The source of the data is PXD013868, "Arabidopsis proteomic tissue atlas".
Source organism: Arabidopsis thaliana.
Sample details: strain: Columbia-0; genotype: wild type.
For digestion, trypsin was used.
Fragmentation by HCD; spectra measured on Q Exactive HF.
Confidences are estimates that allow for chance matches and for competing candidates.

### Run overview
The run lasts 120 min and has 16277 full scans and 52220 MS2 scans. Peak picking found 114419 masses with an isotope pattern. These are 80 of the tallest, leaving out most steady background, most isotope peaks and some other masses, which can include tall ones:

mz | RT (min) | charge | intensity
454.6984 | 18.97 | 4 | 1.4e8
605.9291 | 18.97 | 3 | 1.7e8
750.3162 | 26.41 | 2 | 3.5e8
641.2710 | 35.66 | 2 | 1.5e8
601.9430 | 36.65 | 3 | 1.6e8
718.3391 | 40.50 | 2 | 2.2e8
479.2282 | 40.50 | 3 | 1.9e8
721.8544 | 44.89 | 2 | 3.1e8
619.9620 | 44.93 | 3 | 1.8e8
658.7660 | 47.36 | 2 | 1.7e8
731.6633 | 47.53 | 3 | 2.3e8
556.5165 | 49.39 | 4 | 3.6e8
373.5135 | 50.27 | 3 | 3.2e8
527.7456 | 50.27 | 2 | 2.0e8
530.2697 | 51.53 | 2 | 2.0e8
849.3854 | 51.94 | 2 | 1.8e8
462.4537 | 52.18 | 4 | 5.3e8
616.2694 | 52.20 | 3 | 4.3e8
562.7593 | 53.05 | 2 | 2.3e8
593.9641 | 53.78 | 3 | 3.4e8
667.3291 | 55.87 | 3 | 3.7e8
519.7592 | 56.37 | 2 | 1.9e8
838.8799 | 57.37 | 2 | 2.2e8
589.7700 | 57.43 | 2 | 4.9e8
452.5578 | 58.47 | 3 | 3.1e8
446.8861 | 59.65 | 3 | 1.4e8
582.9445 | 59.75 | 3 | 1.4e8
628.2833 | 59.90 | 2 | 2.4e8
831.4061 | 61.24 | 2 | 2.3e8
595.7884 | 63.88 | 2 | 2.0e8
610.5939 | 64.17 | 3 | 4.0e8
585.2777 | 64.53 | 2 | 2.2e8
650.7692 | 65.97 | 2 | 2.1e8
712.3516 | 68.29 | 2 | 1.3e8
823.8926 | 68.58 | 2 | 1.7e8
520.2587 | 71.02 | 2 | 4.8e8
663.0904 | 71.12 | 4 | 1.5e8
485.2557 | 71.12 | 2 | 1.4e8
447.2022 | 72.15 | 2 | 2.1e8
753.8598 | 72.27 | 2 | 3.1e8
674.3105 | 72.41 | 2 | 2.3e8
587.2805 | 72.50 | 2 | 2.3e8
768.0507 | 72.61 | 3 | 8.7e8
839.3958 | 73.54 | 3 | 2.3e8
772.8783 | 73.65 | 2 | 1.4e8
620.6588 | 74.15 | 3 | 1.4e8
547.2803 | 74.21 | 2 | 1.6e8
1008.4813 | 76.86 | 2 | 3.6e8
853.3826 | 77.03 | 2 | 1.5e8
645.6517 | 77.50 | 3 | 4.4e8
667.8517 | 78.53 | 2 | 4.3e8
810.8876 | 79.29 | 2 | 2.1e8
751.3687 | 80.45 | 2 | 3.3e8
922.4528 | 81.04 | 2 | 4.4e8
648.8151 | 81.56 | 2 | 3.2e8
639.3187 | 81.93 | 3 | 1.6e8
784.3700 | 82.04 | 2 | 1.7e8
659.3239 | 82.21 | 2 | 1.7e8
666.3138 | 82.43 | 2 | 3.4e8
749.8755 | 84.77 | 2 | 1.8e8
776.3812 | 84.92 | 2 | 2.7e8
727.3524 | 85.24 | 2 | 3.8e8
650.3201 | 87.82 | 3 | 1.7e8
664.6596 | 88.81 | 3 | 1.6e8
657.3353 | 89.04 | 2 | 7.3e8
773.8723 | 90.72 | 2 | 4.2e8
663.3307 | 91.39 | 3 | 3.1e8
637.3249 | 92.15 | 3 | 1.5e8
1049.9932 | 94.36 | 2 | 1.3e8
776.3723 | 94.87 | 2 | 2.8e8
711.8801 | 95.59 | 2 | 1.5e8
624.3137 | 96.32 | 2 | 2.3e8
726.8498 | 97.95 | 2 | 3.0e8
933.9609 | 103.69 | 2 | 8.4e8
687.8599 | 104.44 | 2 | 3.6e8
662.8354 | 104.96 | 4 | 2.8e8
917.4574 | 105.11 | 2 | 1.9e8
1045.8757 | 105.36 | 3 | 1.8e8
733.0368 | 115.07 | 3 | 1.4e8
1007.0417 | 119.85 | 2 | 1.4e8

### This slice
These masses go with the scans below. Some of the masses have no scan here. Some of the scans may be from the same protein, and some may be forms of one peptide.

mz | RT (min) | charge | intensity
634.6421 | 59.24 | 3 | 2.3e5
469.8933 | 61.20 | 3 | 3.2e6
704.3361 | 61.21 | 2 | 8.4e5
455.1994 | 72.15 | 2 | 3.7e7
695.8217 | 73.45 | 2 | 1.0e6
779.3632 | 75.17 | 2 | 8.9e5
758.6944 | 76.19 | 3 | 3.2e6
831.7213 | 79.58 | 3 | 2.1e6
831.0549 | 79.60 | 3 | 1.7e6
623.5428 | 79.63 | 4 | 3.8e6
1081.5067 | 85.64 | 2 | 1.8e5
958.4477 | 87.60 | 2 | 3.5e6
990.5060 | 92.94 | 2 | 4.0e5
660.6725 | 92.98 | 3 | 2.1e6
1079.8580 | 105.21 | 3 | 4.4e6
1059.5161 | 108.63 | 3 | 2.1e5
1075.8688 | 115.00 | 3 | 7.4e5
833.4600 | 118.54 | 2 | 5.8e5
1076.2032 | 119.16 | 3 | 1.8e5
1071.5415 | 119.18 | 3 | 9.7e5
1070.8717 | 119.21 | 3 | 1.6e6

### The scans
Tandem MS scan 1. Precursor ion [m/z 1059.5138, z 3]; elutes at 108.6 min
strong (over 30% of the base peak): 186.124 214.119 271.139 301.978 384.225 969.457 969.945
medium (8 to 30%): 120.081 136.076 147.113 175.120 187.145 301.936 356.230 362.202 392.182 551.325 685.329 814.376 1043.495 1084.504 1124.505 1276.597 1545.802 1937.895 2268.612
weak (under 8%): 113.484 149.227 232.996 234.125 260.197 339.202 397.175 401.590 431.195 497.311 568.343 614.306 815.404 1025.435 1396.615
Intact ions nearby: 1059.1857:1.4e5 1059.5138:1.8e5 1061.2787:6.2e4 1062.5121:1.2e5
Ion assignments: imm. F at 120.08 | imm. Y at 136.08 | y1 at 147.11 | a2 at 186.12 | b2 at 214.12 | b3 at 271.14 | a4 at 356.23 | y4 at 362.20 | b4 at 384.23 | int DIY at 392.18 | int LAMD at 431.20 | b5 at 497.31 | b6-NH3 at 551.33 | b6 at 568.34 | y7 at 685.33 | y8 at 814.38 | y18++ at 969.46 | y20++ at 1124.51 | y18 at 1937.90
Assignment: NVGILAMDIYFPPTC[+57.0215]VQQEALEAHDGASK with an M+2 precursor, probability 90%

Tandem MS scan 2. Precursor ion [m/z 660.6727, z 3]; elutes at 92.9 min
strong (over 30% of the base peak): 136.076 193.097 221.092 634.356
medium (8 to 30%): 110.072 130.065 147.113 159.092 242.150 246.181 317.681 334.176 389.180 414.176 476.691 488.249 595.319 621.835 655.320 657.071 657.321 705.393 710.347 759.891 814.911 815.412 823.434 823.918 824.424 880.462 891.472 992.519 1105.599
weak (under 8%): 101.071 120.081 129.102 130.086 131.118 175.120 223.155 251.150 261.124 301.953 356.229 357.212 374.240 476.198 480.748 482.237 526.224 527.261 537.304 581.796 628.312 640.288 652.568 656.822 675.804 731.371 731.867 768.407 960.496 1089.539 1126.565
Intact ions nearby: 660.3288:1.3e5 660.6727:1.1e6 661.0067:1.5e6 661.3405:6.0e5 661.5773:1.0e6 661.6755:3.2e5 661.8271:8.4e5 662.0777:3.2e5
Ion assignments: imm. Q at 101.07 | imm. H at 110.07 | imm. F at 120.08 | y1-H2O at 129.10 | y1-NH3 at 130.09 | imm. Y at 136.08 | y1 at 147.11 | imm. W at 159.09 | a2 at 193.10 | b2 at 221.09 | int HI-CO at 223.16 | int LQ at 242.15 | y2 at 246.18 | int HI at 251.15 | int PY at 261.12 | y5++ at 317.68 | b3 at 334.18 | y3-H2O at 356.23 | y3-NH3 at 357.21 | y3 at 374.24 | int PYQ at 389.18 | int FEH at 414.18 | y8-NH3++ at 488.25 | int FEHI at 527.26 | y4 at 537.30 | y10++ at 621.84 | y5 at 634.36 | y6 at 705.39 | y12++ at 759.89 | y13-H2O++ at 814.91 | y13-NH3++ at 815.41 | y13++ at 823.92 | y13++ iso1 at 824.42 | y14++ at 880.46 | y7 at 891.47 | y8 at 992.52 | b9 at 1089.54 | y9 at 1105.60
Assignment: GYLQFEHITWAPYQVK, probability 99%
Likely also present: QESDRHTDVLDAITTHLDIGSYR, charge 4, m/z 661.33; its peaks: y1 at 175.12 | y4 at 482.24 | y5 at 595.32 | y6 at 710.35 | y7 at 823.43 | y8 at 960.50

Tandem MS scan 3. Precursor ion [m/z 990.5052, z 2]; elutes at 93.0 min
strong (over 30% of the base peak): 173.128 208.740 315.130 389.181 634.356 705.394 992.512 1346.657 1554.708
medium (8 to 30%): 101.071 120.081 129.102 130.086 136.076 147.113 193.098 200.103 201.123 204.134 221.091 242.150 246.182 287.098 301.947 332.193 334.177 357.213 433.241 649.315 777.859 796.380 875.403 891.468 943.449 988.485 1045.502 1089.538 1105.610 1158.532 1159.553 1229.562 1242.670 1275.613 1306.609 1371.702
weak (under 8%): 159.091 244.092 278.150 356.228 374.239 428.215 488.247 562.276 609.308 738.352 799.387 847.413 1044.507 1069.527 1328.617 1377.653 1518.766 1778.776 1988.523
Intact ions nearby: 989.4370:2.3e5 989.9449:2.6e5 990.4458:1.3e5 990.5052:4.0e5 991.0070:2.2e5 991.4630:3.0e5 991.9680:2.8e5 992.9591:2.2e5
Same neutral mass as scan 2, at another charge and at about the same time. Recurring here: that scan's y1, y2, y3, y5, y6, y7, y8 and y9.
Ion assignments: imm. Q at 101.07 | imm. F at 120.08 | y1-H2O at 129.10 | y1-NH3 at 130.09 | imm. Y at 136.08 | y1 at 147.11 | imm. W at 159.09 | a2 at 193.10 | b2 at 221.09 | int LQ at 242.15 | y2 at 246.18 | b3 at 334.18 | y3-H2O at 356.23 | y3-NH3 at 357.21 | y3 at 374.24 | int PYQ at 389.18 | y8-NH3++ at 488.25 | b5 at 609.31 | y5 at 634.36 | y6 at 705.39 | b6 at 738.35 | a7 at 847.41 | b7 at 875.40 | y7 at 891.47 | b8 at 988.49 | y8 at 992.51 | b9 at 1089.54 | y9 at 1105.61 | y10 at 1242.67 | b10 at 1275.61 | b11-H2O at 1328.62 | b11 at 1346.66 | y11 at 1371.70 | y12 at 1518.77
Assignment: GYLQFEHITWAPYQVK, probability 99%
Likely also present: AQDLPEVC[+57.0215]GEIMLEYSK, charge 2, m/z 991.47; its peaks: b2 at 200.10 | b3 at 315.13 | b4 at 428.22 | y9 at 1069.53 | y10 at 1229.56 | y13 at 1554.71

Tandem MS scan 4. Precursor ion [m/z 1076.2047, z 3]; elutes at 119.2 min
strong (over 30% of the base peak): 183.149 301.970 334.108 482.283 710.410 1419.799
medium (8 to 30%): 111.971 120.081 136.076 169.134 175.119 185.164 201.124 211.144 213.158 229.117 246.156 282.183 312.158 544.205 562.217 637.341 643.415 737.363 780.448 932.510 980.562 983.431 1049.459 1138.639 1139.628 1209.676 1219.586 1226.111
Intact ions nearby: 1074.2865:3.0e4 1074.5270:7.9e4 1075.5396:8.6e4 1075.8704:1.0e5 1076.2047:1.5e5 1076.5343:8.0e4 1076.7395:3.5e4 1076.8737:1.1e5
Ion assignments: imm. F at 120.08 | y1 at 175.12 | int PI-CO at 183.15 | a2 at 201.12 | int PI at 211.14 | b2 at 229.12 | y2 at 246.16 | int PIA at 282.18 | int DPV at 312.16 | int GEM[+15.9949] at 334.11 | y4 at 482.28 | b5-H2O at 544.21 | b5 at 562.22 | y14++ at 710.41 | y7 at 780.45 | y9 at 980.56 | y11 at 1138.64 | y12 at 1209.68 | y14 at 1419.80
Assignment: EVGEM[+15.9949]PDQVFAEFDPVPIASASLAQVHVAR with an M+1 precursor, probability 90%

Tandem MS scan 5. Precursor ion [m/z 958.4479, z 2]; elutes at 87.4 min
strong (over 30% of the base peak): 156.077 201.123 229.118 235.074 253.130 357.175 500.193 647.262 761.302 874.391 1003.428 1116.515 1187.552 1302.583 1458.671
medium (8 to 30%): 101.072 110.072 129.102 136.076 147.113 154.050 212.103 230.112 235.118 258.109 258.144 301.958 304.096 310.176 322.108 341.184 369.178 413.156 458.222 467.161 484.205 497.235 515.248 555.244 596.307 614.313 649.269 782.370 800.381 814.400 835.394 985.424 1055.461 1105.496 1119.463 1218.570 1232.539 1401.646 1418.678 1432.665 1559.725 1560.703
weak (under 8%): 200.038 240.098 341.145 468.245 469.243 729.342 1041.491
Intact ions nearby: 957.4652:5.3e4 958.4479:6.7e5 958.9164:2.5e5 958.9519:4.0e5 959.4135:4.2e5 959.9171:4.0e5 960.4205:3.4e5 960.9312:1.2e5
Ion assignments: imm. Q at 101.07 | imm. H at 110.07 | y1 at 156.08 | a2 at 201.12 | int QT-H2O at 212.10 | b2 at 229.12 | int QT at 230.11 | y2-H2O at 235.12 | int EQ-H2O at 240.10 | y2 at 253.13 | int EQ at 258.11 | int TGV at 258.14 | b3 at 357.18 | y3 at 413.16 | b4 at 458.22 | b5-H2O at 497.24 | y4 at 500.19 | b5 at 515.25 | b6-H2O at 596.31 | b6 at 614.31 | y5 at 647.26 | b7 at 729.34 | y6 at 761.30 | b8-H2O at 782.37 | b8 at 800.38 | y15-H2O++ at 835.39 | y7 at 874.39 | y8-H2O at 985.42 | y8 at 1003.43 | y9 at 1116.52 | y10 at 1187.55 | y11 at 1302.58 | y12 at 1401.65 | y13 at 1458.67 | y14 at 1559.73
Assignment: VEQTGVDALEINFSC[+57.0215]PH, probability 99%

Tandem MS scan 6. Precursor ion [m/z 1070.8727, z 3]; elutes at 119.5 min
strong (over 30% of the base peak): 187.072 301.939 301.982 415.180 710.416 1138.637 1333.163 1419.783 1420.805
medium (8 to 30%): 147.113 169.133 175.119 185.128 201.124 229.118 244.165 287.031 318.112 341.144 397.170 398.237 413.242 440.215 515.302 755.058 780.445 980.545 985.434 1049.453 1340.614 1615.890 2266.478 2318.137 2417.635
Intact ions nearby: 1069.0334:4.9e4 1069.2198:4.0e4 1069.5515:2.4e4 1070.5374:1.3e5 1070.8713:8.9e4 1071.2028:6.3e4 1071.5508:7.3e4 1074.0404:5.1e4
Ion assignments: y1 at 175.12 | a2 at 201.12 | b2 at 229.12 | int GEM at 318.11 | int PDQ at 341.14 | b4-H2O at 397.17 | b4 at 415.18 | int PDQV at 440.22 | y14++ at 710.42 | y7 at 780.45 | y9 at 980.55 | b9 at 985.43 | y11 at 1138.64 | y14 at 1419.78
Assignment: EVGEMPDQVFAEFDPVPIASASLAQVHVAR with an M+1 precursor, probability 90%

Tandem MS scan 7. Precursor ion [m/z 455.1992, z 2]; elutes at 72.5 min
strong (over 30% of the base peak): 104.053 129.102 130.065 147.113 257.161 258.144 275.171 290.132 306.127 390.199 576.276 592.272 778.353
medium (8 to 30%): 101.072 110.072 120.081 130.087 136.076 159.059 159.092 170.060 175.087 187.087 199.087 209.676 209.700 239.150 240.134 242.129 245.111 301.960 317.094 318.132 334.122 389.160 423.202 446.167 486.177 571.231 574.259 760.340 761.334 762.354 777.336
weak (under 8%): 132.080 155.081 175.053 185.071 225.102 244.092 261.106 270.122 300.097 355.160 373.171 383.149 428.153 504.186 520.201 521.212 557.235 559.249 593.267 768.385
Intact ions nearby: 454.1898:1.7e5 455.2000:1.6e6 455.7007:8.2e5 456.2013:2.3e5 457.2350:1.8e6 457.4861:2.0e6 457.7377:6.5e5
Ion assignments: -
Assignment: no peptide assigned

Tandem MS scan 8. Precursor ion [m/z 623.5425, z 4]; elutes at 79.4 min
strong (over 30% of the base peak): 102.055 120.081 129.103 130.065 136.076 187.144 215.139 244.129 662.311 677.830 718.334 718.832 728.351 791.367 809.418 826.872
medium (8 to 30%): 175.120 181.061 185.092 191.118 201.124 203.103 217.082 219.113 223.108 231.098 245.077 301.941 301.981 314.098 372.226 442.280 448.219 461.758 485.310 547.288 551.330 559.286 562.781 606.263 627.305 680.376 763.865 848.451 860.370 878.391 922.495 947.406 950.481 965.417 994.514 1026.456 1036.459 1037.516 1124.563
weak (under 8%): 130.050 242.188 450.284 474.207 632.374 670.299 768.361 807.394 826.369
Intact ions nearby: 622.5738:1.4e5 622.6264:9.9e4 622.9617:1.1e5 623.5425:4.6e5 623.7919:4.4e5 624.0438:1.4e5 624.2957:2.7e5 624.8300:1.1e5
Ion assignments: imm. E at 102.06 | imm. F at 120.08 | y1 at 175.12 | int TT-H2O at 185.09 | int TT at 203.10 | int ES at 217.08 | int TE at 231.10 | int DE at 245.08 | b4 at 448.22 | y3 at 450.28 | y7++ at 461.76 | b9-H2O++ at 474.21 | b5 at 547.29 | y4 at 551.33 | y9++ at 562.78 | y10++ at 627.31 | b6 at 662.31 | y11++ at 677.83 | y5 at 680.38 | y12++ at 728.35 | y13++ at 763.87 | b7 at 791.37 | y14++ at 807.39 | y6 at 809.42 | b8-H2O at 860.37 | b8 at 878.39 | y7 at 922.50 | b9-H2O at 947.41 | b9 at 965.42 | b10 at 1036.46 | y8 at 1037.52 | y9 at 1124.56
Assignment: KGDFVDESSATTESDIEETFKR, probability 99%

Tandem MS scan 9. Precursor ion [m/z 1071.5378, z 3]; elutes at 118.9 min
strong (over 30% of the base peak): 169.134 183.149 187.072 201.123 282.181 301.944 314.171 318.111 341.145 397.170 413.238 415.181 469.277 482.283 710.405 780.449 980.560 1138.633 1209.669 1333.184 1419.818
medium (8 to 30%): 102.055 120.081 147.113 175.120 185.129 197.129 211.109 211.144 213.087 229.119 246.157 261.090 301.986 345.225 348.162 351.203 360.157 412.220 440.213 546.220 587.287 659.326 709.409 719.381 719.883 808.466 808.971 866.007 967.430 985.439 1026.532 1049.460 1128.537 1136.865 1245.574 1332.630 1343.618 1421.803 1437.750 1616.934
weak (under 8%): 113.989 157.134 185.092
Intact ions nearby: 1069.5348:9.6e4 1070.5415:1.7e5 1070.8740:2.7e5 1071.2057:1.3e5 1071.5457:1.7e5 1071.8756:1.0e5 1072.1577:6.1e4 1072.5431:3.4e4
Ion assignments: a1 at 102.06 | imm. F at 120.08 | int IA-CO at 157.13 | int PV-CO at 169.13 | y1 at 175.12 | int PI-CO at 183.15 | int PD-CO at 185.09 | int IA at 185.13 | int GE at 187.07 | int PV at 197.13 | a2 at 201.12 | b2-H2O at 211.11 | int PI at 211.14 | int PD at 213.09 | b2 at 229.12 | y2 at 246.16 | int EM at 261.09 | int PIA at 282.18 | int GEM at 318.11 | int PDQ at 341.15 | y3 at 345.23 | int FDP at 360.16 | b4-H2O at 397.17 | b4 at 415.18 | int PDQV at 440.21 | y4 at 482.28 | b5 at 546.22 | y6 at 709.41 | y14++ at 710.41 | y7 at 780.45 | y16++ at 808.47 | y16++ iso1 at 808.97 | b9-H2O at 967.43 | y9 at 980.56 | b9 at 985.44 | y11 at 1138.63 | y12 at 1209.67 | y14 at 1419.82
Assignment: EVGEMPDQVFAEFDPVPIASASLAQVHVAR with an M+3 precursor, probability 95%

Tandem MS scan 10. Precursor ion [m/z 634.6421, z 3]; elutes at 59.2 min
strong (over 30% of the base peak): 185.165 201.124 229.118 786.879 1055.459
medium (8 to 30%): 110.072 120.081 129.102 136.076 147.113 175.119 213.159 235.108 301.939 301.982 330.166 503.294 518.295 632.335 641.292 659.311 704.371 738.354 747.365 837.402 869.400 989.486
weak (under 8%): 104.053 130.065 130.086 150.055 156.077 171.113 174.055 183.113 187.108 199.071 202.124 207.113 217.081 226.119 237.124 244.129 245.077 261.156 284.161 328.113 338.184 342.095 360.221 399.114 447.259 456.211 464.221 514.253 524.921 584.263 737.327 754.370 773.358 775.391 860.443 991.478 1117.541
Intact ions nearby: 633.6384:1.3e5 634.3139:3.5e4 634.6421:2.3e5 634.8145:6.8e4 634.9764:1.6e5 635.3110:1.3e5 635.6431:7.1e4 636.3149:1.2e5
Ion assignments: y1 at 175.12 | int ES-H2O at 199.07 | a2 at 201.12 | a2 iso1 at 202.12 | int ES at 217.08 | b2 at 229.12 | int DK at 244.13 | int DE at 245.08 | int PDD at 328.11 | b3 at 330.17 | int PDDK at 456.21 | y4 at 503.29 | y13+++ at 524.92 | int PDDKQ at 584.26 | y5 at 632.34 | y12++ at 738.35 | y6 at 747.37 | y13++ at 786.88 | y14++ at 837.40 | y7 at 860.44 | y8 at 989.49 | y9 at 1117.54
Assignment: DITPDDKQELDESLQR, probability 99%

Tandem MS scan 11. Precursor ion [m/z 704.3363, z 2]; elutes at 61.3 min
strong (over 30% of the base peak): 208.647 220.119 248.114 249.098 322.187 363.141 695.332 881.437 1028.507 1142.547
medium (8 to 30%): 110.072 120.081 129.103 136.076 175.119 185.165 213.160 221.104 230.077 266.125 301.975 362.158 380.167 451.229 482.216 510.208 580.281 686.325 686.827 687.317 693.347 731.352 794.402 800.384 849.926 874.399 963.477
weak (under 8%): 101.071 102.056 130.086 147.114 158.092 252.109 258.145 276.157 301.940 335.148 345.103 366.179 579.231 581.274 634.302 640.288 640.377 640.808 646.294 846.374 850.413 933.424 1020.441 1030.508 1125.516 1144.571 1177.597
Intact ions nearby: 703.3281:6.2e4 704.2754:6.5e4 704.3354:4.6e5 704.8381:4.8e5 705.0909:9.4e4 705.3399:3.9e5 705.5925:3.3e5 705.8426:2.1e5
Ion assignments: a1 at 101.07 | imm. E at 102.06 | imm. H at 110.07 | imm. F at 120.08 | y1-NH3 at 158.09 | y1 at 175.12 | b2-H2O at 248.11 | b2-NH3 at 249.10 | int HN at 252.11 | b2 at 266.13 | y2 at 322.19 | b3-H2O at 362.16 | b3-NH3 at 363.14 | b3 at 380.17 | y3 at 451.23 | b4-NH3 at 510.21 | p-H2O++ at 695.33 | y6 at 794.40 | y7 at 881.44 | y8 at 1028.51 | y9-NH3 at 1125.52 | y9 at 1142.55
Assignment: QHNFSTIEEFR, probability 99%
Likely also present: KKEEAIEHLGADDYVVSSDPAEMQR, charge 4, m/z 705.09; its peaks: y5 at 634.30 | y6 at 731.35 | y7 at 846.37 | y9 at 1020.44

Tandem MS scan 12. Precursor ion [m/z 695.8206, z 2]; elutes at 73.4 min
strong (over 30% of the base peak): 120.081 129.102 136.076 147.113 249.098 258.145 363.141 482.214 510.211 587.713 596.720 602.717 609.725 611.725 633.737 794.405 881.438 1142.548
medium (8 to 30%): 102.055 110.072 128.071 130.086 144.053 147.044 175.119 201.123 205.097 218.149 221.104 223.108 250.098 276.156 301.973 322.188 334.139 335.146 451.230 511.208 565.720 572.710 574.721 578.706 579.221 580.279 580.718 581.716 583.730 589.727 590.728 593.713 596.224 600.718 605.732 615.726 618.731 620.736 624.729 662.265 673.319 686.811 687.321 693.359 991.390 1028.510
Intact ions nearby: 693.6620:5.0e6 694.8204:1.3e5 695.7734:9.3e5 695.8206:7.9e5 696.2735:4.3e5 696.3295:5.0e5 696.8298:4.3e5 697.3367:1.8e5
Relative to scan 11, this peptide measures about 17.03 Da lighter. The peaks in common include scan 11's y1, y2, y3, y6, y7, y8 and y9. Moved by the same mass: that scan's b2 to 249.10, b3 to 363.14.
Ion assignments: imm. E at 102.06 | imm. H at 110.07 | imm. F at 120.08 | y1 at 175.12 | a2 at 221.10 | b2 at 249.10 | y2 at 322.19 | a3 at 335.15 | b3 at 363.14 | y3 at 451.23 | a4 at 482.21 | b4 at 510.21 | y4 at 580.28 | p-H2O++ at 686.81 | y5 at 693.36 | y6 at 794.41 | y7 at 881.44 | y8 at 1028.51 | y9 at 1142.55
Assignment: [-17.0265]-QHNFSTIEEFR, probability 99%

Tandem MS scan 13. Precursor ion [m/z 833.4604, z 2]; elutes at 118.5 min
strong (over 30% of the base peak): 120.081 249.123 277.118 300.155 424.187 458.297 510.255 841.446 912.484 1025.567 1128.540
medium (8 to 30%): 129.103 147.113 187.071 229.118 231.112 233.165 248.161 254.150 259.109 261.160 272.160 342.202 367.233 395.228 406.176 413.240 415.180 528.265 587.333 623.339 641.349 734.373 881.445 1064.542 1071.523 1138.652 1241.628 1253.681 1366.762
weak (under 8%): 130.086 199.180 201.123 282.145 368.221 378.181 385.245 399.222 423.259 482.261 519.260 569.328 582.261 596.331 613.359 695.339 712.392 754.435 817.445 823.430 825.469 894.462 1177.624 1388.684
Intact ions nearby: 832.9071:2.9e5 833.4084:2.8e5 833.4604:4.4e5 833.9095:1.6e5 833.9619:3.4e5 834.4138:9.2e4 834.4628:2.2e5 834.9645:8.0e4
Ion assignments: y1-H2O at 129.10 | y1-NH3 at 130.09 | y1 at 147.11 | b2 at 187.07 | int ID-CO at 201.12 | int ID at 229.12 | a3 at 272.16 | b3-H2O at 282.15 | b3 at 300.16 | int IID at 342.20 | a4 at 385.25 | b4-H2O at 395.23 | int GIID at 399.22 | b4 at 413.24 | y3 at 423.26 | b5-H2O at 510.26 | b5 at 528.27 | a6 at 613.36 | b6-H2O at 623.34 | b6 at 641.35 | int PGTYYL at 695.34 | b7 at 754.44 | y7-H2O at 823.43 | b8 at 825.47 | y7 at 841.45 | y8 at 912.48 | y9 at 1025.57 | y10 at 1138.65 | y11 at 1253.68 | y12 at 1366.76
Assignment: EGIIDLLAPGTYYLK, probability 99%

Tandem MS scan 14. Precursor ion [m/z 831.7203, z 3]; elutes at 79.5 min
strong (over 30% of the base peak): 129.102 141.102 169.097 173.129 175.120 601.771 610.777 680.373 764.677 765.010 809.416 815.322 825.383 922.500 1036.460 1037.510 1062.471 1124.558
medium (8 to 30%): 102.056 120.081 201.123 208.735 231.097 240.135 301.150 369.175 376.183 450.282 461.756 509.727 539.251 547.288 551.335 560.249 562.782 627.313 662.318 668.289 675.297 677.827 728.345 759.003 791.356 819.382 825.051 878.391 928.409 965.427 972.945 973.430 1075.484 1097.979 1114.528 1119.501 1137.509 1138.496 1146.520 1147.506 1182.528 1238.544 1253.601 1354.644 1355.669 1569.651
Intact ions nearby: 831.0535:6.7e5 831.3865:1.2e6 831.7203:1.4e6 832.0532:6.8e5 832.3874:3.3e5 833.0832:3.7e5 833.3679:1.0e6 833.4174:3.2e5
Ion assignments: imm. E at 102.06 | imm. F at 120.08 | b2-NH3 at 169.10 | y1 at 175.12 | int TE at 231.10 | b3 at 301.15 | y3 at 450.28 | y7++ at 461.76 | b10-H2O++ at 509.73 | b5 at 547.29 | y4 at 551.34 | b11-H2O++ at 560.25 | y9++ at 562.78 | b12-H2O++ at 610.78 | y10++ at 627.31 | b6 at 662.32 | b13-H2O++ at 675.30 | y11++ at 677.83 | y5 at 680.37 | y12++ at 728.35 | b7 at 791.36 | y6 at 809.42 | p-H2O+++ at 825.05 | p-NH3+++ at 825.38 | b8 at 878.39 | y7 at 922.50 | b9 at 965.43 | y17++ at 972.95 | b10 at 1036.46 | b11-H2O at 1119.50 | y9 at 1124.56 | b11 at 1137.51 | b12 at 1238.54 | y10 at 1253.60 | y11 at 1354.64 | b15 at 1569.65
Assignment: KGDFVDESSATTESDIEETFKR with an M+2 precursor, probability 99%

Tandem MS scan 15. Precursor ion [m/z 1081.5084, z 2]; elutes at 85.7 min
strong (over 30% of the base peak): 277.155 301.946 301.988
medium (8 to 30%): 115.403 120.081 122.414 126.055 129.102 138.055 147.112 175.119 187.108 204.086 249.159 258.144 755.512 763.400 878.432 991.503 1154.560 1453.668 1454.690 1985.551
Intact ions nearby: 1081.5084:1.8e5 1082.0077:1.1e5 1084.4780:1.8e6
Ion assignments: y1 at 175.12 | a2 at 249.16 | b2 at 277.16 | y7 at 763.40 | y8 at 878.43 | y9 at 991.50 | y10 at 1154.56
Assignment: IYLC[+57.0215]DSGAQYLDGTTDITR, probability 90%

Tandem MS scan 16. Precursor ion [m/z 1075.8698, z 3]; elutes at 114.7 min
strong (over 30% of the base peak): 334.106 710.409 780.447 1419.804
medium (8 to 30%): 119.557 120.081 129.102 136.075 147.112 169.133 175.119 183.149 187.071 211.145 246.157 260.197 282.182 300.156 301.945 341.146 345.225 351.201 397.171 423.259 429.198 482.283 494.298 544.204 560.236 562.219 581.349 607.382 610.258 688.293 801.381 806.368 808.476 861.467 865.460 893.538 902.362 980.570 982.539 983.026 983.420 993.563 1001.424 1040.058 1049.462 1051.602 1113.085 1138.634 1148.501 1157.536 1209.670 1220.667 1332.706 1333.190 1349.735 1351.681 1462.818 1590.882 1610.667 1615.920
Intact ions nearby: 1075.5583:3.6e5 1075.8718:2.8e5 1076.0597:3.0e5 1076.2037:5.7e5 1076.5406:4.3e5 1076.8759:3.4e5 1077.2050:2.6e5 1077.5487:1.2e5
Ion assignments: imm. F at 120.08 | y1 at 175.12 | int PI-CO at 183.15 | int GE at 187.07 | int PI at 211.15 | y2 at 246.16 | int PIA at 282.18 | int GEM[+15.9949] at 334.11 | int PDQ at 341.15 | y3 at 345.23 | b4-H2O at 397.17 | y4 at 482.28 | b5-H2O at 544.20 | b5 at 562.22 | y5 at 581.35 | y14++ at 710.41 | y7 at 780.45 | y16++ at 808.48 | y8 at 893.54 | b8 at 902.36 | y9 at 980.57 | b9-H2O at 983.42 | b9 at 1001.42 | y10 at 1051.60 | y21++ at 1113.09 | y11 at 1138.63 | b10 at 1148.50 | y12 at 1209.67 | y25++ at 1332.71 | y14 at 1419.80 | b14 at 1610.67 | y16 at 1615.92
Assignment: EVGEM[+15.9949]PDQVFAEFDPVPIASASLAQVHVAR, probability 99%

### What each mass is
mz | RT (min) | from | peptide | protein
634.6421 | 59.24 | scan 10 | DITPDDKQELDESLQR | PPC3
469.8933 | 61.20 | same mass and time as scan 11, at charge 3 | QHNFSTIEEFR | PYD1
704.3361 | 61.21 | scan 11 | QHNFSTIEEFR | PYD1
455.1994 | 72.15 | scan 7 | not assigned | -
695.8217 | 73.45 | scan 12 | [-17.0265]-QHNFSTIEEFR | PYD1
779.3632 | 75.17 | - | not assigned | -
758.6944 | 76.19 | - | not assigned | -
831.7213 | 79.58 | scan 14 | KGDFVDESSATTESDIEETFKR with an M+2 precursor | PPC3
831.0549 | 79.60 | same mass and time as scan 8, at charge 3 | KGDFVDESSATTESDIEETFKR | PPC3
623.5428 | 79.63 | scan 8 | KGDFVDESSATTESDIEETFKR | PPC3
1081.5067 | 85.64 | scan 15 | IYLC[+57.0215]DSGAQYLDGTTDITR | APP1
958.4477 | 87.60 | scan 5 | VEQTGVDALEINFSC[+57.0215]PH | PYD1
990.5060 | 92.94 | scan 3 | GYLQFEHITWAPYQVK | APP1
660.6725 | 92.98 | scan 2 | GYLQFEHITWAPYQVK | APP1
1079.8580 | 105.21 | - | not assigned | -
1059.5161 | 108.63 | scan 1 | NVGILAMDIYFPPTC[+57.0215]VQQEALEAHDGASK with an M+2 precursor | HMGS
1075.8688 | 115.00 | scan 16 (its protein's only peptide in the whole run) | EVGEM[+15.9949]PDQVFAEFDPVPIASASLAQVHVAR | At2g40090 (rests on one peptide)
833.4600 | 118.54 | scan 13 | EGIIDLLAPGTYYLK | HMGS
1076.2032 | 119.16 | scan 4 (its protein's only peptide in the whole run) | EVGEM[+15.9949]PDQVFAEFDPVPIASASLAQVHVAR with an M+1 precursor | At2g40090 (rests on one peptide)
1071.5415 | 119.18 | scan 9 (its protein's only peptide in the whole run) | EVGEMPDQVFAEFDPVPIASASLAQVHVAR with an M+3 precursor | At2g40090 (rests on one peptide)
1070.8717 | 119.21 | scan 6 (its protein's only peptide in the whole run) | EVGEMPDQVFAEFDPVPIASASLAQVHVAR with an M+1 precursor | At2g40090 (rests on one peptide)

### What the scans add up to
- Scans 1 and 13: 2 peptides of Hydroxymethylglutaryl-CoA synthase (HMGS, P54873). These scans cover residues 4-32 and 424-438 of its 461 residues.
- Scans 2, 3 and 15: 2 peptides of Aminopeptidase P1 (APP1, F4JQH3). These scans cover residues 436-454 and 581-596 of its 645 residues.
- Scans 5, 11 and 12: 2 peptides of Dihydropyrimidine dehydrogenase (NADP(+)), chloroplastic (PYD1, Q9LVI9). These scans cover residues 177-193 and 364-374 of its 426 residues.
- Scans 8, 10 and 14: 2 peptides of Phosphoenolpyruvate carboxylase 3 (PPC3, Q84VW9). These scans cover residues 124-145 and 200-215 of its 968 residues.